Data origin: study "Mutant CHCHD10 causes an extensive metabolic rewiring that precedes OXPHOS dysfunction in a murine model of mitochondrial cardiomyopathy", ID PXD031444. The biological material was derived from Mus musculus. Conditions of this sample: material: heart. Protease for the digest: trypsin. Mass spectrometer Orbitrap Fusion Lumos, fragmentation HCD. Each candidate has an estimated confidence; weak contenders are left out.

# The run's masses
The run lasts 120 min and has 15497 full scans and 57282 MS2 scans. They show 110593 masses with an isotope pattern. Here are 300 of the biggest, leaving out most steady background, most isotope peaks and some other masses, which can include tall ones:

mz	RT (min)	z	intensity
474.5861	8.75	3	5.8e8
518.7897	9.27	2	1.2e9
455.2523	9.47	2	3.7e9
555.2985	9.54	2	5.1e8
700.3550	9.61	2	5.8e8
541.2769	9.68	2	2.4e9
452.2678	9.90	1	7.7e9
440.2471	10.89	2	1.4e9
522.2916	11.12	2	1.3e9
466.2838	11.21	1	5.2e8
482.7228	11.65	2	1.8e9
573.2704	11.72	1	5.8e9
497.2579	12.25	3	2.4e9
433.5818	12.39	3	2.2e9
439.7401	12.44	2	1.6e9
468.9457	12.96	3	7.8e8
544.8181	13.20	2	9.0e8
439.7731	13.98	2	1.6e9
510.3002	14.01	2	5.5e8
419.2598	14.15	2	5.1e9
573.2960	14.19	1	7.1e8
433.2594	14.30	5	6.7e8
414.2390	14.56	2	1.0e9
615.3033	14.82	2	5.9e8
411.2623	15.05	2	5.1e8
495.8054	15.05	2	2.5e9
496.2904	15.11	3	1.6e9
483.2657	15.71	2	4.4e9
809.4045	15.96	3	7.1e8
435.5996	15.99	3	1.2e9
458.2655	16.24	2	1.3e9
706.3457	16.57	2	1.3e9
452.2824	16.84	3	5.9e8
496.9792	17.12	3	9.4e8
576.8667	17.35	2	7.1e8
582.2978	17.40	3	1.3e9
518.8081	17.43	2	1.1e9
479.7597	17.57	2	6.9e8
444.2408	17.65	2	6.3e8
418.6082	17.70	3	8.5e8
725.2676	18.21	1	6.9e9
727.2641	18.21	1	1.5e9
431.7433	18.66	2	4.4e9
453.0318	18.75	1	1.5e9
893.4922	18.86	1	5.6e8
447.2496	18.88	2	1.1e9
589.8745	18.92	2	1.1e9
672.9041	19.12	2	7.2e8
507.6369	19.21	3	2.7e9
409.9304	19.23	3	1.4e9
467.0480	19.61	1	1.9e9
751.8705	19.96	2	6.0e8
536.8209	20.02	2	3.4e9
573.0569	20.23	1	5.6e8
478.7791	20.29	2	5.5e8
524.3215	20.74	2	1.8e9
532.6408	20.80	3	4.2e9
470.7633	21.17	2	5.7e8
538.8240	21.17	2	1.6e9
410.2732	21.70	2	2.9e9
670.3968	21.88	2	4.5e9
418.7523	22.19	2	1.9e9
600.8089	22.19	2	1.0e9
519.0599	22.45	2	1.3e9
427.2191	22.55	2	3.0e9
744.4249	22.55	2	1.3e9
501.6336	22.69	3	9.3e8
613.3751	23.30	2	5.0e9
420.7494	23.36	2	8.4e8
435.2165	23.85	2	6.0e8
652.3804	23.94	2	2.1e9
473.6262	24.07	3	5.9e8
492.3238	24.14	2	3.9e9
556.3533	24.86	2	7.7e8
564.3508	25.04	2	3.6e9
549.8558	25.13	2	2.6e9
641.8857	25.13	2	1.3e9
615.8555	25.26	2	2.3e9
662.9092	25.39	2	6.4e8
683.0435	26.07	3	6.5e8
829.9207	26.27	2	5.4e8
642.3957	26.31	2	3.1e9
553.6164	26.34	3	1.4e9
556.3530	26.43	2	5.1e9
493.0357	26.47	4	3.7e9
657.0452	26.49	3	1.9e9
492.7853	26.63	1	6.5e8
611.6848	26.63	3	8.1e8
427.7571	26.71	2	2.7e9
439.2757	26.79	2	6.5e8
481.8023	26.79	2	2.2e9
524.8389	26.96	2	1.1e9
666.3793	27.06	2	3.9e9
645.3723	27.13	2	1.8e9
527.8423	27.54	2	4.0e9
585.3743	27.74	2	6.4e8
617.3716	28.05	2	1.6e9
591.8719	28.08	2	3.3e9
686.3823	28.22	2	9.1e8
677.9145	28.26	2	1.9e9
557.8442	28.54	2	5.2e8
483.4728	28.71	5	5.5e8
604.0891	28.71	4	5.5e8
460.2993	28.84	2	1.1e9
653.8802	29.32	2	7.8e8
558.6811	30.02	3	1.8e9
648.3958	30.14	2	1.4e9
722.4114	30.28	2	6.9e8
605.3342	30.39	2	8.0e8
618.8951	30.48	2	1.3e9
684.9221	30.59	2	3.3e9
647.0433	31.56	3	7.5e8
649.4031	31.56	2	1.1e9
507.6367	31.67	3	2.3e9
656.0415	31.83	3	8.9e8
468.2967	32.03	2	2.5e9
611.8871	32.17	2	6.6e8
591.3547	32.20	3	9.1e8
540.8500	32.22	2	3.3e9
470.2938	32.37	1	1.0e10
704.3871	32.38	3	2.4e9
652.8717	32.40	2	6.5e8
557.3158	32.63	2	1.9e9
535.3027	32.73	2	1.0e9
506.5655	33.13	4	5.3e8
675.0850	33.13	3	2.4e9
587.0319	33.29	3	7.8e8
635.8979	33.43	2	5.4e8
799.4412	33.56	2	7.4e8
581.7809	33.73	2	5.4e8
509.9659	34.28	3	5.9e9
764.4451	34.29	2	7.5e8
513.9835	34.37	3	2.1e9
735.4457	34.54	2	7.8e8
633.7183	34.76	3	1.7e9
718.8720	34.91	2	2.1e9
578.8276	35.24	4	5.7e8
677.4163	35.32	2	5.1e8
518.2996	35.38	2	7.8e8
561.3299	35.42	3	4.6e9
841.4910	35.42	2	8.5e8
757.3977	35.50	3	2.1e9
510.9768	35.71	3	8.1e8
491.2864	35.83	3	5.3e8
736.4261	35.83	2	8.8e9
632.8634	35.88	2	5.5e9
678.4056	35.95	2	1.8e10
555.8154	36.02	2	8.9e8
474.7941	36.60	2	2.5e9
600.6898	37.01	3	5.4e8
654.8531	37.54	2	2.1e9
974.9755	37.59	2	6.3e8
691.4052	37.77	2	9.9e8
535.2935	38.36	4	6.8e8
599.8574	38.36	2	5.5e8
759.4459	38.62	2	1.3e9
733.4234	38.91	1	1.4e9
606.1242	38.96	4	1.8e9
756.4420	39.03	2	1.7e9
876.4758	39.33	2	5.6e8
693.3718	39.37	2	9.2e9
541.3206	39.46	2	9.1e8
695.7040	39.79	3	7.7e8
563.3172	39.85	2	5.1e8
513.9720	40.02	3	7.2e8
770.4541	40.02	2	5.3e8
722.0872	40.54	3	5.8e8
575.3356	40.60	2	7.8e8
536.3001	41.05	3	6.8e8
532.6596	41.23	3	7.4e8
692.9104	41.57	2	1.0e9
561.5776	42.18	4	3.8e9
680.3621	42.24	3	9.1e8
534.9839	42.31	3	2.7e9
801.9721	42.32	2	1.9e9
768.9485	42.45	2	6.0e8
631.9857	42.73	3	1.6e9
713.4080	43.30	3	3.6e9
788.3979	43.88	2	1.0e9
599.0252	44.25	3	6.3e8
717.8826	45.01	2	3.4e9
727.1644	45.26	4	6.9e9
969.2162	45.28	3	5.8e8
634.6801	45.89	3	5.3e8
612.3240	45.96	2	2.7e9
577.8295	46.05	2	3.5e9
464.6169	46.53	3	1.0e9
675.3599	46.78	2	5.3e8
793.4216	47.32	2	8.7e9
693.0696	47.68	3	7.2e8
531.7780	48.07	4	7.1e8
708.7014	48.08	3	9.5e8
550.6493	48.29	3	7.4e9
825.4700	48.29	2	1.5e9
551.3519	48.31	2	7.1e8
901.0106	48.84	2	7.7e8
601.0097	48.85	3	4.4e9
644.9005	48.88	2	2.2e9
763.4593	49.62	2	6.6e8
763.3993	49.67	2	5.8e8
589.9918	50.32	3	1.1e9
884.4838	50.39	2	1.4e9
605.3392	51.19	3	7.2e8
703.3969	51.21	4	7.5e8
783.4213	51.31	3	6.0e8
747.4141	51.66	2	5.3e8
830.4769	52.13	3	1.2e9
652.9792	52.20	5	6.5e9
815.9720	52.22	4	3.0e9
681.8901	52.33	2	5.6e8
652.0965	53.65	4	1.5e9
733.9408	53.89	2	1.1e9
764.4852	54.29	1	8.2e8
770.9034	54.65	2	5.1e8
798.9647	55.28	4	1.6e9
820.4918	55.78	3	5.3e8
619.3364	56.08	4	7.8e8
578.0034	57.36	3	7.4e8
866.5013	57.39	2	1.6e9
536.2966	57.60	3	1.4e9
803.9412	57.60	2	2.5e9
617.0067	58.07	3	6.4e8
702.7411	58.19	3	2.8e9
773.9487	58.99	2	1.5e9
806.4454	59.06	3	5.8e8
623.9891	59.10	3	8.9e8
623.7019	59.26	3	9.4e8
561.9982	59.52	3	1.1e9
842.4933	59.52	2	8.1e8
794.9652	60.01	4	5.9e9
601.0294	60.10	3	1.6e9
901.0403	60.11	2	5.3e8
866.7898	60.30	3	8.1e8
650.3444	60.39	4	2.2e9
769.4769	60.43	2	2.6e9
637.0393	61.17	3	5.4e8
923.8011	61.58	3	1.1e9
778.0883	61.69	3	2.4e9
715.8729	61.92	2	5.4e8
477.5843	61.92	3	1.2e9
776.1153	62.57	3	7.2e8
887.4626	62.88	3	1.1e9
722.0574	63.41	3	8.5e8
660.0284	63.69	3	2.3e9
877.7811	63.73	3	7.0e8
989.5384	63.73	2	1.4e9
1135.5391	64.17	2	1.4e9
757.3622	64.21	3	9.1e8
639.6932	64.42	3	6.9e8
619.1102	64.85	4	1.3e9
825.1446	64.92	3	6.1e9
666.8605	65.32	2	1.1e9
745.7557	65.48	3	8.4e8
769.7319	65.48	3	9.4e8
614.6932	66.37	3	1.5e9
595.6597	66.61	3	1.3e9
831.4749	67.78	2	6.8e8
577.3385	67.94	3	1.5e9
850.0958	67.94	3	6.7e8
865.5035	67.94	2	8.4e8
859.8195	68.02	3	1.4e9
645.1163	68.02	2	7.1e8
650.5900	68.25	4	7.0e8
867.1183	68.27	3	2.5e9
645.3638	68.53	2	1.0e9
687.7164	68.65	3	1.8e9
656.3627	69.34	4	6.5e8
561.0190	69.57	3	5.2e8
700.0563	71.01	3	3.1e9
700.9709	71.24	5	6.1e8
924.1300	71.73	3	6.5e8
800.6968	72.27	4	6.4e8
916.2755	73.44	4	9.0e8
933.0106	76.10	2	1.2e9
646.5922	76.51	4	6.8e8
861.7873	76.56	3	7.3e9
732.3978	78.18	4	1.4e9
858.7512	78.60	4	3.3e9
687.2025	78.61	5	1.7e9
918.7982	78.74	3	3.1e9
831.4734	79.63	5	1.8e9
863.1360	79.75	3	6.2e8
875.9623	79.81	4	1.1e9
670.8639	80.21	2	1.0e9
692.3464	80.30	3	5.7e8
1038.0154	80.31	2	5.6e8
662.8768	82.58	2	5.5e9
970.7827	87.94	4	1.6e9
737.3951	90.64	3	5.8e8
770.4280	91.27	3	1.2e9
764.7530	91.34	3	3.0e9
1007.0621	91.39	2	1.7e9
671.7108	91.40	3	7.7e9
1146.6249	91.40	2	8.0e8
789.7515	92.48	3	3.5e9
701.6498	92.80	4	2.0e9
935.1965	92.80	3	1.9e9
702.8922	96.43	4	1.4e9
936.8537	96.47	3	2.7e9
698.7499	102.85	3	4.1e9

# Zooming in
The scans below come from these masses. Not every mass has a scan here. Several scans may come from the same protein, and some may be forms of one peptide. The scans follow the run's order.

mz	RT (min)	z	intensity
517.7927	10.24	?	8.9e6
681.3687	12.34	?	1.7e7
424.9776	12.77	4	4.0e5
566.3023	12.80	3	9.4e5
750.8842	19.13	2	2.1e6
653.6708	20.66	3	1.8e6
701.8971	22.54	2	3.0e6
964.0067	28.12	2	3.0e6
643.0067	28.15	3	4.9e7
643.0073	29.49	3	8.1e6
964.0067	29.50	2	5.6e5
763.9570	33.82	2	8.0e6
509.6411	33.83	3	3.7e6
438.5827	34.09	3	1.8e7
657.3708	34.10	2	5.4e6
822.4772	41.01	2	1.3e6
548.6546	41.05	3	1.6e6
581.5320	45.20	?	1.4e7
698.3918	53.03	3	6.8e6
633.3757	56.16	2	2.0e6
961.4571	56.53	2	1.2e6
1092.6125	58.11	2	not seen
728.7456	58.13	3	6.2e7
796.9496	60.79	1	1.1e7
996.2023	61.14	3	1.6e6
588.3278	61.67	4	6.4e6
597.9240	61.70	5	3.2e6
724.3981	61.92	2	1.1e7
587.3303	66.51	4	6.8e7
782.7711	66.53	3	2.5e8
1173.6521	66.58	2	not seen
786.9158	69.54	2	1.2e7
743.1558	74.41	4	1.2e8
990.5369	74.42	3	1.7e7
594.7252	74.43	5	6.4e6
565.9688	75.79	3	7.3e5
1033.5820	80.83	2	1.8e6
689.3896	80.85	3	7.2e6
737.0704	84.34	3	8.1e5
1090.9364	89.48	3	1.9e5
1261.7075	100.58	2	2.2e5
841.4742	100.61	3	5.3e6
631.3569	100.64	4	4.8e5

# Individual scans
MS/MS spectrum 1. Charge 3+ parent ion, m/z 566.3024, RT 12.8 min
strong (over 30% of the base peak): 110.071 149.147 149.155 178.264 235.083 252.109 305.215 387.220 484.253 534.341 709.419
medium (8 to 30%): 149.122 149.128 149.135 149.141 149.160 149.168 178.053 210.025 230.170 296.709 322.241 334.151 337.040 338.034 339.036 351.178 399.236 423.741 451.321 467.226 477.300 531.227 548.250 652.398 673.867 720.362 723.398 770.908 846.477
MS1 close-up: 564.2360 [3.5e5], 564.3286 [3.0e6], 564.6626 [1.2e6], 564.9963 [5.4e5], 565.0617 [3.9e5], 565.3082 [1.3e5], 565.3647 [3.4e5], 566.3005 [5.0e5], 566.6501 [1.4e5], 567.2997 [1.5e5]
Candidates:
- NHVAGQMLHGGGSK[TMTpro], probable
Peak annotations: {"whole tag": 305.215, "b2": 252.109, "b2-NH3": 235.083, "y5": 709.419, "H immonium": 110.071, "y6++": 423.741, "y1": 451.321, "y6": 846.477, "y12++": 723.398, "y4": 652.398, "b3": 351.178, "b3-NH3": 334.151, "y11++": 673.867}

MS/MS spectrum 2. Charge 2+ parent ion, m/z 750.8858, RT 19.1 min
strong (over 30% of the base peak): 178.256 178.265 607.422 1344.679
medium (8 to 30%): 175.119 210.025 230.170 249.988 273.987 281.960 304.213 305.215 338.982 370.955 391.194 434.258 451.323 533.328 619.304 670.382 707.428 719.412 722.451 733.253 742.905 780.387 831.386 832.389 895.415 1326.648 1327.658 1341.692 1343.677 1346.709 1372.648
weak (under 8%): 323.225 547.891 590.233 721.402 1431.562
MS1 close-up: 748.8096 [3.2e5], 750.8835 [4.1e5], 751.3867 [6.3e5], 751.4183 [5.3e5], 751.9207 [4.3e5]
Candidates:
- [TMTpro]-EVHPDIDSER, confident
Peak annotations: {"y3": 391.194, "b1": 434.258, "y5": 619.304, "y1": 175.119, "whole tag": 305.215, "b2": 533.328, "y7": 831.386, "b3": 670.382, "b9": 1326.648}

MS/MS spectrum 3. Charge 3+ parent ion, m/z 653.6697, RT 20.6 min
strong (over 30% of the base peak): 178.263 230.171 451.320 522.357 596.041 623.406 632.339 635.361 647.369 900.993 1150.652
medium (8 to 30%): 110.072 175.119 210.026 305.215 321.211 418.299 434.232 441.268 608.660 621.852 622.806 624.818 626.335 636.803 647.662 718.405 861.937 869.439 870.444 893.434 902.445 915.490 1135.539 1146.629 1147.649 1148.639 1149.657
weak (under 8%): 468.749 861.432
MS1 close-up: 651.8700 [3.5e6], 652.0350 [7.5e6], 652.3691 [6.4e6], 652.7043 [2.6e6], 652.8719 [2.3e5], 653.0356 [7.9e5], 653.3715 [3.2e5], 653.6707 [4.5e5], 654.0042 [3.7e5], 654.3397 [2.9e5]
Candidates:
- [TMTpro]-INDAM[Oxidation]NM[Dioxidation]GHTAK[TMTpro], likely
- [TMTpro]-INDAMNM[Dioxidation]GH[Oxidation]TAK[TMTpro], unlikely
Localization is not certain.
Peak annotations (best match): {"y3": 623.406, "prec-CH4SO+++": 632.339, "y1": 451.320, "y2": 522.357, "b3": 647.369, "H immonium": 110.072, "b4": 718.405, "whole tag": 305.215, "b6-CH4SO": 915.490, "prec-H2O+++": 647.662, "b1": 418.299, "b8-CH4SO": 1135.539}

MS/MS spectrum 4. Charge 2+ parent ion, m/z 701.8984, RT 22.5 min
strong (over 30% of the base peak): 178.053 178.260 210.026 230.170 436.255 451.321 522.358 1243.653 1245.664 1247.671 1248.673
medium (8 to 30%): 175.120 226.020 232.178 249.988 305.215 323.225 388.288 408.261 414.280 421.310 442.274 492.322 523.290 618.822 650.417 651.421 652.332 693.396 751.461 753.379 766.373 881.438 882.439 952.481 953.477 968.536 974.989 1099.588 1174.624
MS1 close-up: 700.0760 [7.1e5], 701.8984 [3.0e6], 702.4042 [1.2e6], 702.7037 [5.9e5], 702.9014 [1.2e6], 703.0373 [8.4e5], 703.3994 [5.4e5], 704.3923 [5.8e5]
Candidates:
- [TMTpro]-MSETQAK[TMTpro], confident
Peak annotations: {"y1": 451.321, "y2": 522.358, "b1": 436.255, "whole tag": 305.215, "b3": 652.332, "y4": 751.461, "b4": 753.379, "b5": 881.438, "a1": 408.261, "b2": 523.290, "b6": 952.481, "y3": 650.417}

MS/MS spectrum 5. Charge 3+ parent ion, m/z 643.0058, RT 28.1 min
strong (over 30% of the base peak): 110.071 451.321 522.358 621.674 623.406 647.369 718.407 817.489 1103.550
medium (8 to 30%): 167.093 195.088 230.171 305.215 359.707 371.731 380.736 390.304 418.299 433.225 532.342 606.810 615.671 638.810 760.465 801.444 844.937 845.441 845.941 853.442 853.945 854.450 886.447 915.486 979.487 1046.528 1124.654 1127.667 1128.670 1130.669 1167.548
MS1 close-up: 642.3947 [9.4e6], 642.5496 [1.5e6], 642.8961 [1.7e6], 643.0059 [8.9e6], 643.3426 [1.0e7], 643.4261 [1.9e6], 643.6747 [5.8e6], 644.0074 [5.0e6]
Candidates:
- [TMTpro]-INDAM[Oxidation]NMGHTAK[TMTpro], confident
Peak annotations: {"y3": 623.406, "y2": 522.358, "b3": 647.369, "y1": 451.321, "b4": 718.407, "H immonium": 110.071, "prec-CH4SO+++": 621.674, "y5": 817.489, "b8-CH4SO": 1103.550, "y4-H2O++": 371.731, "b1": 418.299, "b6-CH4SO": 915.486, "y4++": 380.736, "y4": 760.465, "whole tag": 305.215, "b8": 1167.548, "b5-CH4SO": 801.444, "b2": 532.342, "b6": 979.487, "int. GH-CO": 167.093, "int. GH": 195.088, "b7-CH4SO": 1046.528, "a1": 390.304}

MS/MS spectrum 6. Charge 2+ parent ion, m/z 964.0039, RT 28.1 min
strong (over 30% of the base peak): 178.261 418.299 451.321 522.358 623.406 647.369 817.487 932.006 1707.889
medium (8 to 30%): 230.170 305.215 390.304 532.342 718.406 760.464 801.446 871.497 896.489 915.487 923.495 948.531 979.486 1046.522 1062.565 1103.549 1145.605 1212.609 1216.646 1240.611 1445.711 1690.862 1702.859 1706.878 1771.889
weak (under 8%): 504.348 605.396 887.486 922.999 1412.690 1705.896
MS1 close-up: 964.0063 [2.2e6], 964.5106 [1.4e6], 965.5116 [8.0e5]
Same neutral mass as scan 5, at another charge and at about the same time. The peaks in common include that scan's b3, b4, b6, y1, y2, y3, y4 and y5.
Candidates:
- [TMTpro]-INDAM[Oxidation]NMGHTAK[TMTpro], confident
Peak annotations: {"prec-CH4SO++": 932.006, "b3": 647.369, "y3": 623.406, "b1": 418.299, "y1": 451.321, "y2": 522.358, "y5": 817.487, "whole tag": 305.215, "a1": 390.304, "b6-CH4SO": 915.487, "y4": 760.464, "y9-CH4SO": 1216.646, "b4": 718.406, "y6": 948.531, "b8-CH4SO": 1103.549, "y7": 1062.565, "b9-CH4SO": 1240.611, "b2": 532.342, "y11-CH4SO": 1445.711, "b6": 979.486, "y8-CH4SO": 1145.605, "b7-CH4SO": 1046.522, "b5-CH4SO": 801.446, "b11-CH4SO": 1412.690, "a2": 504.348, "y3-H2O": 605.396}

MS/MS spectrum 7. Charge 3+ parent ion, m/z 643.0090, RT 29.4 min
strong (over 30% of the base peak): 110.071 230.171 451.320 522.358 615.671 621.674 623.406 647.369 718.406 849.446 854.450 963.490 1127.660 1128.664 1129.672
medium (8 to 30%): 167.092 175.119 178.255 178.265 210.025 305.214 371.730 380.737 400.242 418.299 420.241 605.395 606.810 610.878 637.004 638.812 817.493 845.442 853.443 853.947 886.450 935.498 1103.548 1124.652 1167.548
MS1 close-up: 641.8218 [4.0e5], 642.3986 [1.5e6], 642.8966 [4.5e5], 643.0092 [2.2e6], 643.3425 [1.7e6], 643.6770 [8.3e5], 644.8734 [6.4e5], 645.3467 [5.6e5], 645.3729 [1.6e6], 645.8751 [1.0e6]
Same precursor as scan 5. A modification may sit on another residue here, which would move the fragments between the two sites. Shared peaks include that scan's b3, b4, b8, y1, y2, y3, y4++ and y5.
Candidates:
- [TMTpro]-INDAMNM[Oxidation]GHTAK[TMTpro], confident
Peak annotations: {"y3": 623.406, "y2": 522.358, "y1": 451.320, "b3": 647.369, "prec-CH4SO+++": 621.674, "b4": 718.406, "H immonium": 110.071, "b5": 849.446, "b6": 963.490, "b8-CH4SO": 1103.548, "b1": 418.299, "y5": 817.493, "prec-H2O+++": 637.004, "y4-H2O++": 371.730, "whole tag": 305.214, "y4++": 380.737, "y3-H2O": 605.395, "a6": 935.498, "y5-H2O++": 400.242, "b8": 1167.548}

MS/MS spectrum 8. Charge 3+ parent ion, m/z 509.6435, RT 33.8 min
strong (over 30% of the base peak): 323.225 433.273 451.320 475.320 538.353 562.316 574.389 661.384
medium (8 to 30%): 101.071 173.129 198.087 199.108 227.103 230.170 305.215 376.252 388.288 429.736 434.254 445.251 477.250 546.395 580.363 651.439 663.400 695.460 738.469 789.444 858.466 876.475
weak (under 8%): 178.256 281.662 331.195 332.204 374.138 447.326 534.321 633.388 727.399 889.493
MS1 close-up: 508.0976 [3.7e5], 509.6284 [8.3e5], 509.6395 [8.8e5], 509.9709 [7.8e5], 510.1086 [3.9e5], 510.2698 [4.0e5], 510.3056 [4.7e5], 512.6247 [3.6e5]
Candidates:
- [TMTpro]-QEVQSLSK[TMTpro], probable
Peak annotations: {"b2": 562.316, "y2": 538.353, "y1": 451.320, "b3": 661.384, "b1": 433.273, "b5-H2O": 858.466, "whole tag": 305.215, "y4": 738.469, "y3": 651.439, "b5": 876.475, "b4": 789.444, "Q immonium": 101.071, "a3": 633.388, "a2": 534.321}

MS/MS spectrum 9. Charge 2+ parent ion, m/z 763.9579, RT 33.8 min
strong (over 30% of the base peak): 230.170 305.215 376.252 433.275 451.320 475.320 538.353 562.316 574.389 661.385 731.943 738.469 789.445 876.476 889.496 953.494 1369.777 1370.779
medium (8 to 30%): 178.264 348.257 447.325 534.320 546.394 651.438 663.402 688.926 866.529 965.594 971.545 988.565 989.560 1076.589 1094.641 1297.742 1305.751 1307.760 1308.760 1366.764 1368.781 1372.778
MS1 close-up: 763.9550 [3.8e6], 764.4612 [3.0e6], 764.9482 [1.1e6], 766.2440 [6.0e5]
The same neutral mass as scan 8, in a different charge state and at about the same time. The peaks in common include that scan's b2, b3, b4, b5, y1, y2, y3 and y4.
Candidates:
- [TMTpro]-QEVQSLSK[TMTpro], confident
Peak annotations: {"y1": 451.320, "b2": 562.316, "b3": 661.385, "whole tag": 305.215, "y2": 538.353, "b1": 433.275, "b4": 789.445, "y4": 738.469, "b5": 876.476, "y5": 866.529, "b6": 989.560, "y6": 965.594, "y3": 651.438, "y7": 1094.641, "b7": 1076.589, "b6-H2O": 971.545, "a2": 534.320}

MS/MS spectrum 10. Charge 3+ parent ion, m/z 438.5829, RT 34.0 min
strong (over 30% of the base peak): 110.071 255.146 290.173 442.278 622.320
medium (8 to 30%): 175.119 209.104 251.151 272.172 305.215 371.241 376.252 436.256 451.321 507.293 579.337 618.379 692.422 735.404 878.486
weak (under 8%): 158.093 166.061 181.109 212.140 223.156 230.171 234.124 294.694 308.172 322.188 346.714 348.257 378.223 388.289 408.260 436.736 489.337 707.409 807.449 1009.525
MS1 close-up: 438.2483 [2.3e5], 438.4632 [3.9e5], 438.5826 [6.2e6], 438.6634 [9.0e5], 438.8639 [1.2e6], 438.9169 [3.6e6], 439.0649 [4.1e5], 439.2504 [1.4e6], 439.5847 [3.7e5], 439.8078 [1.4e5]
Candidates:
- [TMTpro]-MADLHAVPR, confident
Peak annotations: {"y4": 442.278, "b3": 622.320, "H immonium": 110.071, "y5++": 290.173, "y2-NH3": 255.146, "y2": 272.172, "y5": 579.337, "b4": 735.404, "y3": 371.241, "y1": 175.119, "b1": 436.256, "int. HA": 209.104, "int. LH": 251.151, "y6": 692.422, "b2": 507.293, "y8": 878.486, "whole tag": 305.215, "b5++": 436.736, "int. HAV": 308.172, "a4": 707.409, "y7": 807.449, "int. LH-CO": 223.156, "int. HA-CO": 181.109, "a1": 408.260, "int. LHA": 322.188, "y6++": 346.714, "y1-NH3": 158.093}

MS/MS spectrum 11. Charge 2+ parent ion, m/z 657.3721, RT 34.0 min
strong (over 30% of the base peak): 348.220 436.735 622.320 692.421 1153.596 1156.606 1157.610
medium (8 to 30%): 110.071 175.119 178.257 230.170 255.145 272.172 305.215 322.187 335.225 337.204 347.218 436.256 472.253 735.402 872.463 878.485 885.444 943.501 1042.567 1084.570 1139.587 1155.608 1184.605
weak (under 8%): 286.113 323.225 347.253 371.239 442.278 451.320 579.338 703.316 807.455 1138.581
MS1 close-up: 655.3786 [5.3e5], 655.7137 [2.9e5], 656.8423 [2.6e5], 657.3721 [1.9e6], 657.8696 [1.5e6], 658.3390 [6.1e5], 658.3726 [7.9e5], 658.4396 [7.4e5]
Same neutral mass as scan 10, in a different charge state and at about the same time. Shared peaks include scan 10's y1, y2, y3, y4, y5, y6, y7 and y8.
Candidates:
- [TMTpro]-MADLHAVPR, confident
Peak annotations: {"y6": 692.421, "b5++": 436.735, "b3": 622.320, "b6++": 472.253, "b4": 735.402, "y2": 272.172, "int. LHA": 322.187, "H immonium": 110.071, "b5": 872.463, "b6": 943.501, "y2-NH3": 255.145, "y8": 878.485, "y1": 175.119, "b7": 1042.567, "b1": 436.256, "whole tag": 305.215, "y4": 442.278, "y5": 579.338, "y3": 371.239, "y7": 807.455}

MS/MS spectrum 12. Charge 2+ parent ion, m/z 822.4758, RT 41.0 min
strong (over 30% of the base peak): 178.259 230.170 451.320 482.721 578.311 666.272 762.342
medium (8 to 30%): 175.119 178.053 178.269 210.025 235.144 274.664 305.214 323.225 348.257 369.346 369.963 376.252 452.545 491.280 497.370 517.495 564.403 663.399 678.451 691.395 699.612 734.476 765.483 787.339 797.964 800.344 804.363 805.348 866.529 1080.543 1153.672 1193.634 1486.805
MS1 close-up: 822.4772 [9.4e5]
Candidates:
- [TMTpro]-ADSISTSNIK[TMTpro], confident
Peak annotations: {"y1": 451.320, "b3": 578.311, "b2": 491.280, "whole tag": 305.214, "b9": 1193.634, "a4": 663.399, "y3": 678.451, "y2": 564.403, "y4": 765.483, "b1": 376.252, "b4": 691.395, "b8": 1080.543, "a1": 348.257, "y8": 1153.672, "y5": 866.529}

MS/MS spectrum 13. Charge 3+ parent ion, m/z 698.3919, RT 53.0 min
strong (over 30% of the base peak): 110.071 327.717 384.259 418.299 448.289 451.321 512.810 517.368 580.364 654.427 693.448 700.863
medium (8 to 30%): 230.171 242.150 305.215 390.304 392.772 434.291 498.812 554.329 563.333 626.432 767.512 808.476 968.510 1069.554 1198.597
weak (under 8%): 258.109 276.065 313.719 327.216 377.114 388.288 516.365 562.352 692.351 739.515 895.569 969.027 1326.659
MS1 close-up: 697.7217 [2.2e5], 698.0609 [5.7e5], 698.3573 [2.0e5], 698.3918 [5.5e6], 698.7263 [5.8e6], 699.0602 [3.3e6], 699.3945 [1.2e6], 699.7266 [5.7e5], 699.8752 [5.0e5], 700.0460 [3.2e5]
Candidates:
- [TMTpro]-IVHLQETC[Carbamidomethyl]DLEK[TMTpro], confident
Peak annotations: {"b3++": 327.717, "b2": 517.368, "b3": 654.427, "y1": 451.321, "y2": 580.364, "b5++": 448.289, "H immonium": 110.071, "b6++": 512.810, "b1": 418.299, "b9++": 700.863, "y3": 693.448, "b4++": 384.259, "y5": 968.510, "y4": 808.476, "b4": 767.512, "y6": 1069.554, "b7-H2O++": 554.329, "a3": 626.432, "y7": 1198.597, "b7++": 563.333, "whole tag": 305.215, "a1": 390.304, "y1-NH3": 434.291, "int. LQ": 242.150, "y2-H2O": 562.352, "b9-NH3++": 692.351, "a4": 739.515, "b5": 895.569, "int. C[Carbamidomethyl]D": 276.065, "int. QE": 258.109, "y8": 1326.659, "int. TC[Carbamidomethyl]D": 377.114}

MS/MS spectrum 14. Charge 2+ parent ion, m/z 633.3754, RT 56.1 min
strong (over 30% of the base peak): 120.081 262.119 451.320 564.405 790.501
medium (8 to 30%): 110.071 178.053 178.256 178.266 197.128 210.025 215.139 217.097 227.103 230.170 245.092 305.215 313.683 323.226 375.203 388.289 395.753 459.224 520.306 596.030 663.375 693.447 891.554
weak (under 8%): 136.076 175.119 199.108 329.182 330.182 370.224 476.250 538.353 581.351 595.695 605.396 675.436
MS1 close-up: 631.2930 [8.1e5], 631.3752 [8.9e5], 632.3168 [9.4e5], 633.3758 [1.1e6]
Candidates:
- FNITPEIK[TMTpro], confident
Peak annotations: {"y4": 790.501, "b2": 262.119, "y1": 451.320, "y2": 564.405, "F immonium": 120.081, "y4++": 395.753, "whole tag": 305.215, "int. PE": 227.103, "y3": 693.447, "b3": 375.203, "y5": 891.554, "int. IT": 215.139, "b4-NH3": 459.224, "int. IT-H2O": 197.128, "b2-NH3": 245.092, "b4": 476.250, "int. TP": 199.108, "y3-H2O": 675.436, "int. NIT": 329.182}

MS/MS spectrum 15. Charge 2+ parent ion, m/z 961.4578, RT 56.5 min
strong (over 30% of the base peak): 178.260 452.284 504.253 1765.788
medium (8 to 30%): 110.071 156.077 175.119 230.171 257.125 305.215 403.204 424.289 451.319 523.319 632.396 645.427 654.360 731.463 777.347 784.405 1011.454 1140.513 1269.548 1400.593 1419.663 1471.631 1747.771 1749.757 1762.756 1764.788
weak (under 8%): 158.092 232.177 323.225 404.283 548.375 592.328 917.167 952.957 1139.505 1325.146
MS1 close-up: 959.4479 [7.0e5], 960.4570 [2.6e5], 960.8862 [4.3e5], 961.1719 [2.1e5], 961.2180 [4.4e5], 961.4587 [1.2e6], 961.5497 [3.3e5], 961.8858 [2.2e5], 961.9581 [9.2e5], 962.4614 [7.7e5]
Candidates:
- [TMTpro]-FAMEQSFSADTGGGGR, confident
Peak annotations: {"y6": 504.253, "b1": 452.284, "b2": 523.319, "whole tag": 305.215, "a1": 424.289, "y1": 175.119, "y11": 1011.454, "b3": 654.360, "y12 iso1": 1140.513, "y5": 403.204, "y9": 777.347, "y1-NH3": 158.092, "y12": 1139.505}

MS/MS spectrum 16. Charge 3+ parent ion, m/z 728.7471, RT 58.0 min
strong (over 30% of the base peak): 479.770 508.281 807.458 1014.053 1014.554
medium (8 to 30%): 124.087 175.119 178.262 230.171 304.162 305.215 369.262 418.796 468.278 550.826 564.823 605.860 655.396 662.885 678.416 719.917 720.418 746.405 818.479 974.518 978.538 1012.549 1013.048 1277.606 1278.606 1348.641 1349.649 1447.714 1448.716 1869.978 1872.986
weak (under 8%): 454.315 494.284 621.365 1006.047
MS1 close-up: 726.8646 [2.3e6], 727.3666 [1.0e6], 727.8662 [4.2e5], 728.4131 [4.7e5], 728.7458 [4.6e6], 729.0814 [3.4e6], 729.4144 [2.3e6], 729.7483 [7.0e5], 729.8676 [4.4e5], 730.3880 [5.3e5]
Candidates:
- [TMTpro]-K[TMTpro]VAGMDVELTVEER, confident
Peak annotations: {"y8": 974.518, "y2": 304.162, "b6++": 605.860, "y1": 175.119, "b8++ iso1": 720.418, "b8++": 719.917, "y12 iso1": 1349.649, "y6": 746.405, "y13 iso1": 1448.716, "y12": 1348.641, "b1++": 369.262, "whole tag": 305.215, "b7++": 655.396, "y11 iso1": 1278.606, "y11": 1277.606, "b2++": 418.796, "y13": 1447.714, "b3++": 454.315}

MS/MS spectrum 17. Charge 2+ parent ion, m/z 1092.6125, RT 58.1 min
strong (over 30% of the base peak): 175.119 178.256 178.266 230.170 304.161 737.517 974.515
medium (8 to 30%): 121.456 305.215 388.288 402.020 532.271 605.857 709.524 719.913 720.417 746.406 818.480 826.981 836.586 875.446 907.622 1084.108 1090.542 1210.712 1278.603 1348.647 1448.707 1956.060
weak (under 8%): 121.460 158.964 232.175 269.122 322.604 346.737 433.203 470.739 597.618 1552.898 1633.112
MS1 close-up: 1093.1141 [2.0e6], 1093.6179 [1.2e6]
The same neutral mass as scan 16, at another charge and at about the same time. Shared peaks include that scan's b8++, y1, y2, y6, y8 and y12.
Candidates:
- [TMTpro]-K[TMTpro]VAGMDVELTVEER, confident
Peak annotations: {"y8": 974.515, "b1": 737.517, "y2": 304.161, "y1": 175.119, "b8++ iso1": 720.417, "y6": 746.406, "b6": 1210.712, "whole tag": 305.215, "b3": 907.622, "y12": 1348.647, "b8++": 719.913, "b2": 836.586, "b10++": 826.981, "y7": 875.446, "prec-NH3++": 1084.108, "a1": 709.524, "y4": 532.271, "y3": 433.203}

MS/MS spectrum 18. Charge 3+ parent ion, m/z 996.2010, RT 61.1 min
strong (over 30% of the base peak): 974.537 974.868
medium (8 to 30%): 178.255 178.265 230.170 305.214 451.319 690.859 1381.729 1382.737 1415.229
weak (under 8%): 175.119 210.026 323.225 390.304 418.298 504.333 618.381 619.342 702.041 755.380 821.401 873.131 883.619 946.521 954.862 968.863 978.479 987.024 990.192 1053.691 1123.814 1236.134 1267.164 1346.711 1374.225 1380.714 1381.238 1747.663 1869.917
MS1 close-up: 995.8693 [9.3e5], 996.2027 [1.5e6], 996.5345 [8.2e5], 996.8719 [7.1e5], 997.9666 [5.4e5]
Candidates:
- [TMTpro]-LAEQAERYDEMVESM[Oxidation]K[TMTpro]K[TMTpro] as its M+1 isotope, likely
- [TMTpro]-LAEQAERYDEM[Oxidation]VESMK[TMTpro]K[TMTpro] as its M+1 isotope, unlikely
Localization is not certain.
Peak annotations (best match): {"prec-CH4SO+++ iso1": 974.868, "prec-CH4SO+++": 974.537, "b9 iso2": 1382.737, "b9 iso1": 1381.729, "b9++": 690.859, "whole tag": 305.214, "y1": 451.319, "b1": 418.298, "b9": 1380.714, "b10++": 755.380, "y2": 883.619, "prec-NH3+++": 990.192, "y4-CH4SO": 1053.691, "b3": 618.381, "a1": 390.304, "b14++": 978.479, "b6": 946.521}

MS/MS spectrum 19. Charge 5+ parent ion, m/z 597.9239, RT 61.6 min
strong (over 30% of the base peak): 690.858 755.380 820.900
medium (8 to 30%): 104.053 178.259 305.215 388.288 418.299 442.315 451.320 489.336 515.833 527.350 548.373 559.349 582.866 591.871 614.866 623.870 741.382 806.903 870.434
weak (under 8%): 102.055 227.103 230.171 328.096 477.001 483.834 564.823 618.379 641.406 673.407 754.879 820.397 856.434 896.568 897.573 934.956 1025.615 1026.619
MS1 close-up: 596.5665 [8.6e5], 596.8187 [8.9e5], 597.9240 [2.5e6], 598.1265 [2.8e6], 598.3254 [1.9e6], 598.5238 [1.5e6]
Candidates:
- [TMTpro]-LAEQAERYDEMVESM[Oxidation]K[TMTpro]K[TMTpro], confident
Peak annotations: {"b10++": 755.380, "b11++": 820.900, "b9++": 690.858, "y4++": 559.349, "y1": 451.320, "y5++": 623.870, "y5-CH4SO++": 591.871, "y4-CH4SO++": 527.350, "y2++": 442.315, "whole tag": 305.215, "b1": 418.299, "b12++": 870.434, "b2": 489.336, "y3++": 515.833, "y5-H2O++": 614.866, "M immonium": 104.053, "E immonium": 102.055, "b3": 618.379, "b13++": 934.956, "y6-CH4SO++": 641.406, "y3-CH4SO++": 483.834, "y6++": 673.407}

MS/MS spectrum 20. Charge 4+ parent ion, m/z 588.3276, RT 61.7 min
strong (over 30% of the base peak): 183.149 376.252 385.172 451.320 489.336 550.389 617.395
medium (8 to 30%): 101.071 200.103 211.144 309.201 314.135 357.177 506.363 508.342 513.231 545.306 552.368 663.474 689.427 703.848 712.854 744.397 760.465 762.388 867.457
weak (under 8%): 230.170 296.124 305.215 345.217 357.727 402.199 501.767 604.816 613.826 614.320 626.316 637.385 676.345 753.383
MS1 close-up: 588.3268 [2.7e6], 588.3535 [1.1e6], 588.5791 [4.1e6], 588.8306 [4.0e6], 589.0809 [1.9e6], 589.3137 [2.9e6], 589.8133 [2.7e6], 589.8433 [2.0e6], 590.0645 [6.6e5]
Candidates:
- [TMTpro]-ALQPIVSEEEW[Trp->Kynurenin]AHTK[TMTpro], probable
Peak annotations: {"b3": 617.395, "y1": 451.320, "b2": 489.336, "b1": 376.252, "int. PI-CO": 183.149, "y2": 552.368, "y10++": 762.388, "y9++": 712.854, "y3": 689.427, "int. PI": 211.144, "y4": 760.465, "Q immonium": 101.071, "y12++": 867.457, "y9-H2O++": 703.848, "y10-H2O++": 753.383, "whole tag": 305.215, "y3++": 345.217, "y7++": 604.816}

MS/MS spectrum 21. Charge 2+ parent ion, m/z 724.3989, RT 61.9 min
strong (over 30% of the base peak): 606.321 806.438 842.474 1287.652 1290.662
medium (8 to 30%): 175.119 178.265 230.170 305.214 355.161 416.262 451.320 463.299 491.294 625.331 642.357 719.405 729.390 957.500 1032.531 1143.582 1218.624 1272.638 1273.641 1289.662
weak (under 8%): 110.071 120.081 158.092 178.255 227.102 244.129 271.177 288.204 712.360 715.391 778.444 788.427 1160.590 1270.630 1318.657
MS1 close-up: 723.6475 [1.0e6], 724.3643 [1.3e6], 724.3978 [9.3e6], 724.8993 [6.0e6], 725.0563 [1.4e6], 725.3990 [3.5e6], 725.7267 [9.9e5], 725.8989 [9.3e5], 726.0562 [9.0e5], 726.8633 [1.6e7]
Candidates:
- [TMTpro]-WDLSPEQIR, confident
Peak annotations: {"y7": 842.474, "b4": 806.438, "b2": 606.321, "y1": 175.119, "y3": 416.262, "y8": 957.500, "int. PEQ": 355.161, "y5": 642.357, "y5-NH3": 625.331, "b3": 719.405, "b6": 1032.531, "y6": 729.390, "b1": 491.294, "whole tag": 305.214, "a1": 463.299, "b7": 1160.590, "b4-H2O": 788.427, "y1-NH3": 158.092, "int. PE": 227.102, "prec-H2O++": 715.391, "y2": 288.204, "y2-NH3": 271.177, "y6-NH3": 712.360, "a4": 778.444}

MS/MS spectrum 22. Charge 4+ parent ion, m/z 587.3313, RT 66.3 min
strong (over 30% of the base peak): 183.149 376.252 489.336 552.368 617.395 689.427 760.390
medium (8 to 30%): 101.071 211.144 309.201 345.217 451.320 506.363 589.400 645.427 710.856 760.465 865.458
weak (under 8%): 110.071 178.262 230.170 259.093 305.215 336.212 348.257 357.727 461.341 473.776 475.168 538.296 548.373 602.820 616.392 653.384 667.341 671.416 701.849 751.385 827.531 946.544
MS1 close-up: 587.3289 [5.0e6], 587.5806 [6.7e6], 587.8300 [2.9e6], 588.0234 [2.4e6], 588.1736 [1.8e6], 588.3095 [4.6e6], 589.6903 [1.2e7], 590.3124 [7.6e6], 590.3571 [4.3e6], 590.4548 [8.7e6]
Relative to scan 20, this peptide measures about 3.99 Da lighter. Shared peaks include that scan's b1, b2, b3, y1, y2, y3, y3++ and y4. Moved by the same mass, divided by the ion's charge: scan 20's y7++ to 602.820, y9++ to 710.856, y10++ to 760.390, y12++ to 865.458.
Candidates:
- [TMTpro]-ALQPIVSEEEWAHTK[TMTpro], confident
Peak annotations: {"b3": 617.395, "b2": 489.336, "b1": 376.252, "int. PI-CO": 183.149, "y3": 689.427, "y10++": 760.390, "y2": 552.368, "y9++": 710.856, "y1": 451.320, "y4": 760.465, "int. PI": 211.144, "Q immonium": 101.071, "y3++": 345.217, "y12++": 865.458, "a3": 589.400, "y10-H2O++": 751.385, "y5": 946.544, "y3-H2O++": 336.212, "y5++": 473.776, "H immonium": 110.071, "y7++": 602.820, "y9-H2O++": 701.849, "y8++": 667.341, "a1": 348.257, "a2": 461.341, "int. SEEE": 475.168, "y3-H2O": 671.416, "whole tag": 305.215, "int. EE": 259.093, "y6++": 538.296, "b5": 827.531}

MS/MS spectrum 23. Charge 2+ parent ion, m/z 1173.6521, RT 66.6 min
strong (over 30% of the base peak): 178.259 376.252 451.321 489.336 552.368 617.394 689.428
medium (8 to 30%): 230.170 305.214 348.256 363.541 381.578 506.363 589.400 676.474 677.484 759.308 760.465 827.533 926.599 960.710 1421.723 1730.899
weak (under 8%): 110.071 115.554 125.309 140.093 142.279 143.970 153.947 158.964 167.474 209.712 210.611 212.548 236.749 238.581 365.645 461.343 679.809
Same neutral mass as scan 22, at another charge and at about the same time. The peaks in common include scan 22's b1, b2, b3, b5, y1, y2, y3 and y4.
Candidates:
- [TMTpro]-ALQPIVSEEEWAHTK[TMTpro], confident
Peak annotations: {"b3": 617.394, "b1": 376.252, "b2": 489.336, "y3": 689.428, "y2": 552.368, "y1": 451.321, "y4": 760.465, "a1": 348.256, "whole tag": 305.214, "b5": 827.533, "a3": 589.400, "b6": 926.599, "a2": 461.343, "H immonium": 110.071}

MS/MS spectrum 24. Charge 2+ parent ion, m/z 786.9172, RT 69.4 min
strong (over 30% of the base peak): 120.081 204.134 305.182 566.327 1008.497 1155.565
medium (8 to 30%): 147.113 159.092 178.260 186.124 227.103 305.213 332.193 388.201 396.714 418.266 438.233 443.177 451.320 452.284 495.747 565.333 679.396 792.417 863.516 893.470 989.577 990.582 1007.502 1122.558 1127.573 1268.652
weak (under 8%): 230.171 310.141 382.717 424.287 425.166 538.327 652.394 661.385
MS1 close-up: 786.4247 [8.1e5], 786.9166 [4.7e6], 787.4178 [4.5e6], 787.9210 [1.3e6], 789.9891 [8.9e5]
Candidates: not identified

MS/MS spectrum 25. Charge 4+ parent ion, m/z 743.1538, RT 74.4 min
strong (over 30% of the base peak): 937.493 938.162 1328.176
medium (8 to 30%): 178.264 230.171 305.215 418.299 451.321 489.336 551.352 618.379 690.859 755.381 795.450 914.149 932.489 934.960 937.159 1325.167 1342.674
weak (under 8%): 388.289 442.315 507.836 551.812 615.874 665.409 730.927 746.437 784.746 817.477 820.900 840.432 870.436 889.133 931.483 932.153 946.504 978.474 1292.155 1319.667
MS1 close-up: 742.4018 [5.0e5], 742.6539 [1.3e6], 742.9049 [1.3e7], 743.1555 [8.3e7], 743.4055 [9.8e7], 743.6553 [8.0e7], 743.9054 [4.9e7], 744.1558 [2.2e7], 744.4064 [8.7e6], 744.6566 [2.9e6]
Compared with scan 19, this peptide measures about 16.00 Da lighter. Recurring here: that scan's b3, b9++, b10++, b11++, b12++, b13++, y1 and y2++. Shifted by that mass, divided by the ion's charge: that scan's y3++ to 507.836, y4++ to 551.352, y5++ to 615.874, y6++ to 665.409.
Candidates:
- [TMTpro]-LAEQAERYDEMVESMK[TMTpro]K[TMTpro], confident
Peak annotations: {"b9++": 690.859, "y1": 451.321, "b3": 618.379, "y8++": 795.450, "b1": 418.299, "y4++": 551.352, "b13++": 934.960, "b10++": 755.381, "b2": 489.336, "whole tag": 305.215, "y5++": 615.874, "y7++": 730.927, "b11++": 820.900, "b4": 746.437, "y6++": 665.409, "b16+++": 840.432, "b12++": 870.436, "b7++": 551.812, "y3++": 507.836, "b5": 817.477, "y2++": 442.315, "y14+++": 784.746, "b14++": 978.474}

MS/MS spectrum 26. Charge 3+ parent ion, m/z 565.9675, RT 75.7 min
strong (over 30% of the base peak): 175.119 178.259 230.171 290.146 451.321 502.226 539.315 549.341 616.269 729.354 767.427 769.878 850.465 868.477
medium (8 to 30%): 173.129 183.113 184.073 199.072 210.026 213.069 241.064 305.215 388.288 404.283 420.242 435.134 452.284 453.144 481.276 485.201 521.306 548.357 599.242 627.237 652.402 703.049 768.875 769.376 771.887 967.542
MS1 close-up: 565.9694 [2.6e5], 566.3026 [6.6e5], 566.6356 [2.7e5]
Candidates:
- [TMTpro]-FSLDTVINPDDR, confident
Peak annotations: {"y6": 729.354, "y2": 290.146, "b4": 767.427, "b5-H2O": 850.465, "y4": 502.226, "b2": 539.315, "y5": 616.269, "b5": 868.477, "y1": 175.119, "b1": 452.284, "b3": 652.402, "whole tag": 305.215, "y4-NH3": 485.201, "b2-H2O": 521.306, "b6": 967.542, "y5-NH3": 599.242}

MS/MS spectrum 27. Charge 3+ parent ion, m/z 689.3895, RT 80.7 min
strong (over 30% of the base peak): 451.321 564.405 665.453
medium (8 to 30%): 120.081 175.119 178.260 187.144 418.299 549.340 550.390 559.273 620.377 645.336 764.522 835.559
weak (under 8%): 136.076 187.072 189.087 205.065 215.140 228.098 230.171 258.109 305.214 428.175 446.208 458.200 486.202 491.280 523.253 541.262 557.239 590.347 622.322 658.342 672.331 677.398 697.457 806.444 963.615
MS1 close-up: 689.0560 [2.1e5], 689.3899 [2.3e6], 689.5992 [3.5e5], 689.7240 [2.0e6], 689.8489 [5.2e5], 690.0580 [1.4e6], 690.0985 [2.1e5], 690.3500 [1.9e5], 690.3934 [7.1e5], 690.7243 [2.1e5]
Candidates:
- STGEALVQGLM[Oxidation]GAAVTLK[TMTpro], confident
Peak annotations: {"y1": 451.321, "y3": 665.453, "y2": 564.405, "y4": 764.522, "int. TL-CO": 187.144, "b6": 559.273, "y5": 835.559, "int. GEA": 258.109, "b6-H2O": 541.262, "int. M[Oxidation]G": 205.065, "b7": 658.342, "b5-H2O": 428.175, "int. GE": 187.072, "b2": 189.087, "int. QGLM[Oxidation]": 446.208, "whole tag": 305.214, "b3-H2O": 228.098, "y7": 963.615, "int. TL": 215.140}

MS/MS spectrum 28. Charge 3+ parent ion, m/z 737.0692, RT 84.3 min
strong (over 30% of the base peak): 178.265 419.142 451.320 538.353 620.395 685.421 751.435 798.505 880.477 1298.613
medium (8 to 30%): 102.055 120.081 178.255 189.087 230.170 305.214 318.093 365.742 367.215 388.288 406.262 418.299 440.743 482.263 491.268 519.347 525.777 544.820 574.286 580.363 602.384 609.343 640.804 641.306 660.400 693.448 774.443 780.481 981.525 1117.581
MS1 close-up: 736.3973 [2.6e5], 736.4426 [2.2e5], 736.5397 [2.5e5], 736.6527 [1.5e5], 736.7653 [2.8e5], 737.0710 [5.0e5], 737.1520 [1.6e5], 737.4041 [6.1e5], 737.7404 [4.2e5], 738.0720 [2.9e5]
Candidates:
- [TMTpro]-TITMETSDDLLFSK[TMTpro], confident
Peak annotations: {"y2": 538.353, "y3": 685.421, "y1": 451.320, "b5": 880.477, "b4": 751.435, "b3": 620.395, "b9": 1298.613, "int. TSDD": 419.142, "y4": 798.505, "b2": 519.347, "int. SDD": 318.093, "b6": 981.525, "whole tag": 305.214, "F immonium": 120.081, "b1": 406.262, "int. TS": 189.087, "b3-H2O": 602.384, "E immonium": 102.055}

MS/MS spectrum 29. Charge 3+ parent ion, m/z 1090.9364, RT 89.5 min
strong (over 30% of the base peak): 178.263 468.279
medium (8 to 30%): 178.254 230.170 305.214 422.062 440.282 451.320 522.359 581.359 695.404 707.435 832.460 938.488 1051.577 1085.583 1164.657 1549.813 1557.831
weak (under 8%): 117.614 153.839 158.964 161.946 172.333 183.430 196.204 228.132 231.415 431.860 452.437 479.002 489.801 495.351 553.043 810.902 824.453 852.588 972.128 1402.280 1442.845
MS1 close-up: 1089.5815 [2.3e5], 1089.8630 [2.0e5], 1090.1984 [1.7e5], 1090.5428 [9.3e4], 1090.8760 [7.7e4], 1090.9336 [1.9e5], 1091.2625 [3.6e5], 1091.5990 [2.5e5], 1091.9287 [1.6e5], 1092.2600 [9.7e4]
Candidates:
- [TMTpro]-YINENLIINTDELGRDC[Carbamidomethyl]LINAAK[TMTpro], probable
Peak annotations: {"b1": 468.279, "y1": 451.320, "a1": 440.282, "b5": 938.488, "b6": 1051.577, "whole tag": 305.214, "y4": 707.435, "b2": 581.359, "b7": 1164.657, "b3": 695.404, "y2": 522.359, "y12++": 832.460, "b4": 824.453}

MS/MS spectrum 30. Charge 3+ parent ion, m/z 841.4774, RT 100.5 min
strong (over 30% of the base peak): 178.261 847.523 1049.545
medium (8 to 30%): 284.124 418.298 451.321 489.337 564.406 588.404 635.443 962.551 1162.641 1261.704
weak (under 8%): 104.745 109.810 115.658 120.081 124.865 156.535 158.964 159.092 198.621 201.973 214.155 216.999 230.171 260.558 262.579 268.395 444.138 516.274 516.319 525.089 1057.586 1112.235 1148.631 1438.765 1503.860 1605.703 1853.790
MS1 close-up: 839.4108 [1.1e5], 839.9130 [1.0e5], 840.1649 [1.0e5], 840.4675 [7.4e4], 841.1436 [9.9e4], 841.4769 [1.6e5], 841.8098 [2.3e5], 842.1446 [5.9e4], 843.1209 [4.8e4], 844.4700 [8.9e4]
Candidates:
- [TMTpro]-IAVGSDSDLVIWDPDALK[TMTpro], confident
Peak annotations: {"b8": 1049.545, "y5": 847.523, "y1": 451.321, "b3": 588.404, "b9": 1162.641, "y3": 635.443, "b10": 1261.704, "b2": 489.337, "y6": 962.551, "y2": 564.406, "int. PDA": 284.124, "b1": 418.298, "W immonium": 159.092, "y7": 1148.631}

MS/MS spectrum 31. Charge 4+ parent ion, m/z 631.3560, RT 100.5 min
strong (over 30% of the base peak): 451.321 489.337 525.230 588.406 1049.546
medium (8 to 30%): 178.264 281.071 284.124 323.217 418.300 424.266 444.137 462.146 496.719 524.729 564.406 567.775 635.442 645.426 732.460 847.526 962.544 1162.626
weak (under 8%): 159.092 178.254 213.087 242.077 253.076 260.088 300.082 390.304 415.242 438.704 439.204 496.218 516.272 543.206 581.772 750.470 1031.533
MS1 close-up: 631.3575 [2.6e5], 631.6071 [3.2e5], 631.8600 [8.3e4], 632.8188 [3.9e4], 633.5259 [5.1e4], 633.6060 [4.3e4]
The same neutral mass as scan 30, at another charge and at about the same time. The peaks in common include that scan's b3, b8, b9, y1, y2, y3, y5 and y6.
Candidates:
- [TMTpro]-IAVGSDSDLVIWDPDALK[TMTpro], confident
Peak annotations: {"b8": 1049.546, "b3": 588.406, "y1": 451.321, "b2": 489.337, "b1": 418.300, "y5": 847.526, "b4": 645.426, "y2": 564.406, "y3": 635.442, "y5++": 424.266, "b9": 1162.626, "b5": 732.460, "int. PDA": 284.124, "y6": 962.544, "int. DP": 213.087, "y4": 750.470, "int. GSD-H2O": 242.077, "W immonium": 159.092, "a1": 390.304, "b8-H2O": 1031.533, "int. GSD": 260.088}

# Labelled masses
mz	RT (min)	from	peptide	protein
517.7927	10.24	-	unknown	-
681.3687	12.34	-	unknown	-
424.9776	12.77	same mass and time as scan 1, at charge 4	NHVAGQMLHGGGSK[TMTpro]	Crat
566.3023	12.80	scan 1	NHVAGQMLHGGGSK[TMTpro]	Crat
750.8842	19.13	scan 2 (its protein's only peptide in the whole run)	[TMTpro]-EVHPDIDSER	Acox2 (rests on one peptide)
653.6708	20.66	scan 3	[TMTpro]-INDAM[Oxidation]NM[Dioxidation]GHTAK[TMTpro] (site uncertain)	Coq9
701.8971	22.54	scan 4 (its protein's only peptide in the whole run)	[TMTpro]-MSETQAK[TMTpro]	Bcas1 (rests on one peptide)
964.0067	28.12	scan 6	[TMTpro]-INDAM[Oxidation]NMGHTAK[TMTpro]	Coq9
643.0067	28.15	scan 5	[TMTpro]-INDAM[Oxidation]NMGHTAK[TMTpro]	Coq9
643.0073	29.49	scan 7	[TMTpro]-INDAMNM[Oxidation]GHTAK[TMTpro]	Coq9
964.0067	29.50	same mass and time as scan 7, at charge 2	[TMTpro]-INDAMNM[Oxidation]GHTAK[TMTpro]	Coq9
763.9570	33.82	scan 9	[TMTpro]-QEVQSLSK[TMTpro]	Dpysl3
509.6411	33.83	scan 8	[TMTpro]-QEVQSLSK[TMTpro]	Dpysl3
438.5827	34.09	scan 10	[TMTpro]-MADLHAVPR	Dpysl3
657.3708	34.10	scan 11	[TMTpro]-MADLHAVPR	Dpysl3
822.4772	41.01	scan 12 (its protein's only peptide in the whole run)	[TMTpro]-ADSISTSNIK[TMTpro]	Ncbp3 (rests on one peptide)
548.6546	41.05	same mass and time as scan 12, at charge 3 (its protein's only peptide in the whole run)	[TMTpro]-ADSISTSNIK[TMTpro]	Ncbp3 (rests on one peptide)
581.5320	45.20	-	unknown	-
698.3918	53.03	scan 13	[TMTpro]-IVHLQETC[Carbamidomethyl]DLEK[TMTpro]	Nln
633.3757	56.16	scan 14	FNITPEIK[TMTpro]	Crat
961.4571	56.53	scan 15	[TMTpro]-FAMEQSFSADTGGGGR	Ubr4
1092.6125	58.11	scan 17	[TMTpro]-K[TMTpro]VAGMDVELTVEER	Ywhae
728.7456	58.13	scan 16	[TMTpro]-K[TMTpro]VAGMDVELTVEER	Ywhae
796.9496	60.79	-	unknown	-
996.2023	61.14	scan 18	[TMTpro]-LAEQAERYDEMVESM[Oxidation]K[TMTpro]K[TMTpro] as its M+1 isotope (site uncertain)	Ywhae
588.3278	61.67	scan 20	[TMTpro]-ALQPIVSEEEW[Trp->Kynurenin]AHTK[TMTpro]	Crat
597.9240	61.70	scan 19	[TMTpro]-LAEQAERYDEMVESM[Oxidation]K[TMTpro]K[TMTpro]	Ywhae
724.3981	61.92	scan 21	[TMTpro]-WDLSPEQIR	Nln
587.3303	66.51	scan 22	[TMTpro]-ALQPIVSEEEWAHTK[TMTpro]	Crat
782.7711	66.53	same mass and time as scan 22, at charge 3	[TMTpro]-ALQPIVSEEEWAHTK[TMTpro]	Crat
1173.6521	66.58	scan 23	[TMTpro]-ALQPIVSEEEWAHTK[TMTpro]	Crat
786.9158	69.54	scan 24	unknown	-
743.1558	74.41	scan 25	[TMTpro]-LAEQAERYDEMVESMK[TMTpro]K[TMTpro]	Ywhae
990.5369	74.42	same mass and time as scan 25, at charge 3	[TMTpro]-LAEQAERYDEMVESMK[TMTpro]K[TMTpro]	Ywhae
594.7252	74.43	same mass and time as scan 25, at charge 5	[TMTpro]-LAEQAERYDEMVESMK[TMTpro]K[TMTpro]	Ywhae
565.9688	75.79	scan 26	[TMTpro]-FSLDTVINPDDR	Isca2
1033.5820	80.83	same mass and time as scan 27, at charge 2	STGEALVQGLM[Oxidation]GAAVTLK[TMTpro]	Coq9
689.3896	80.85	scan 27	STGEALVQGLM[Oxidation]GAAVTLK[TMTpro]	Coq9
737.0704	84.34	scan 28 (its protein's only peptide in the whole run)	[TMTpro]-TITMETSDDLLFSK[TMTpro]	Dnajc13 (rests on one peptide)
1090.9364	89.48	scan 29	[TMTpro]-YINENLIINTDELGRDC[Carbamidomethyl]LINAAK[TMTpro]	Tcp1
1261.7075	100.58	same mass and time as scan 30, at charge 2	[TMTpro]-IAVGSDSDLVIWDPDALK[TMTpro]	Dpysl3
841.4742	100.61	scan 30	[TMTpro]-IAVGSDSDLVIWDPDALK[TMTpro]	Dpysl3
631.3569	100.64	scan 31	[TMTpro]-IAVGSDSDLVIWDPDALK[TMTpro]	Dpysl3

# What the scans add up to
- Scans 1, 14, 20, 22 and 23: 3 peptides of Carnitine O-acetyltransferase (Crat, P47934). These scans cover residues 53-67, 302-315 and 383-390 of its 626 residues.
- Scans 3, 5, 6, 7 and 27: 2 peptides of Ubiquinone biosynthesis protein COQ9, mitochondrial (Coq9, Q8K1Z0). These scans cover residues 272-283 and 287-304 of its 313 residues.
- Scans 8, 9, 10, 11, 30 and 31: 3 peptides of Dihydropyrimidinase-related protein 3 (Dpysl3, Q62188). These scans cover residues 150-157, 401-418 and 488-496 of its 570 residues.
- Scans 13 and 21: 2 peptides of Neurolysin, mitochondrial (Nln, Q91YP2). These scans cover residues 50-58 and 146-157 of its 704 residues.
- Scans 16, 17, 18, 19 and 25: 2 peptides of 14-3-3 protein epsilon (Ywhae, P62259). These scans cover residues 13-42 of its 255 residues.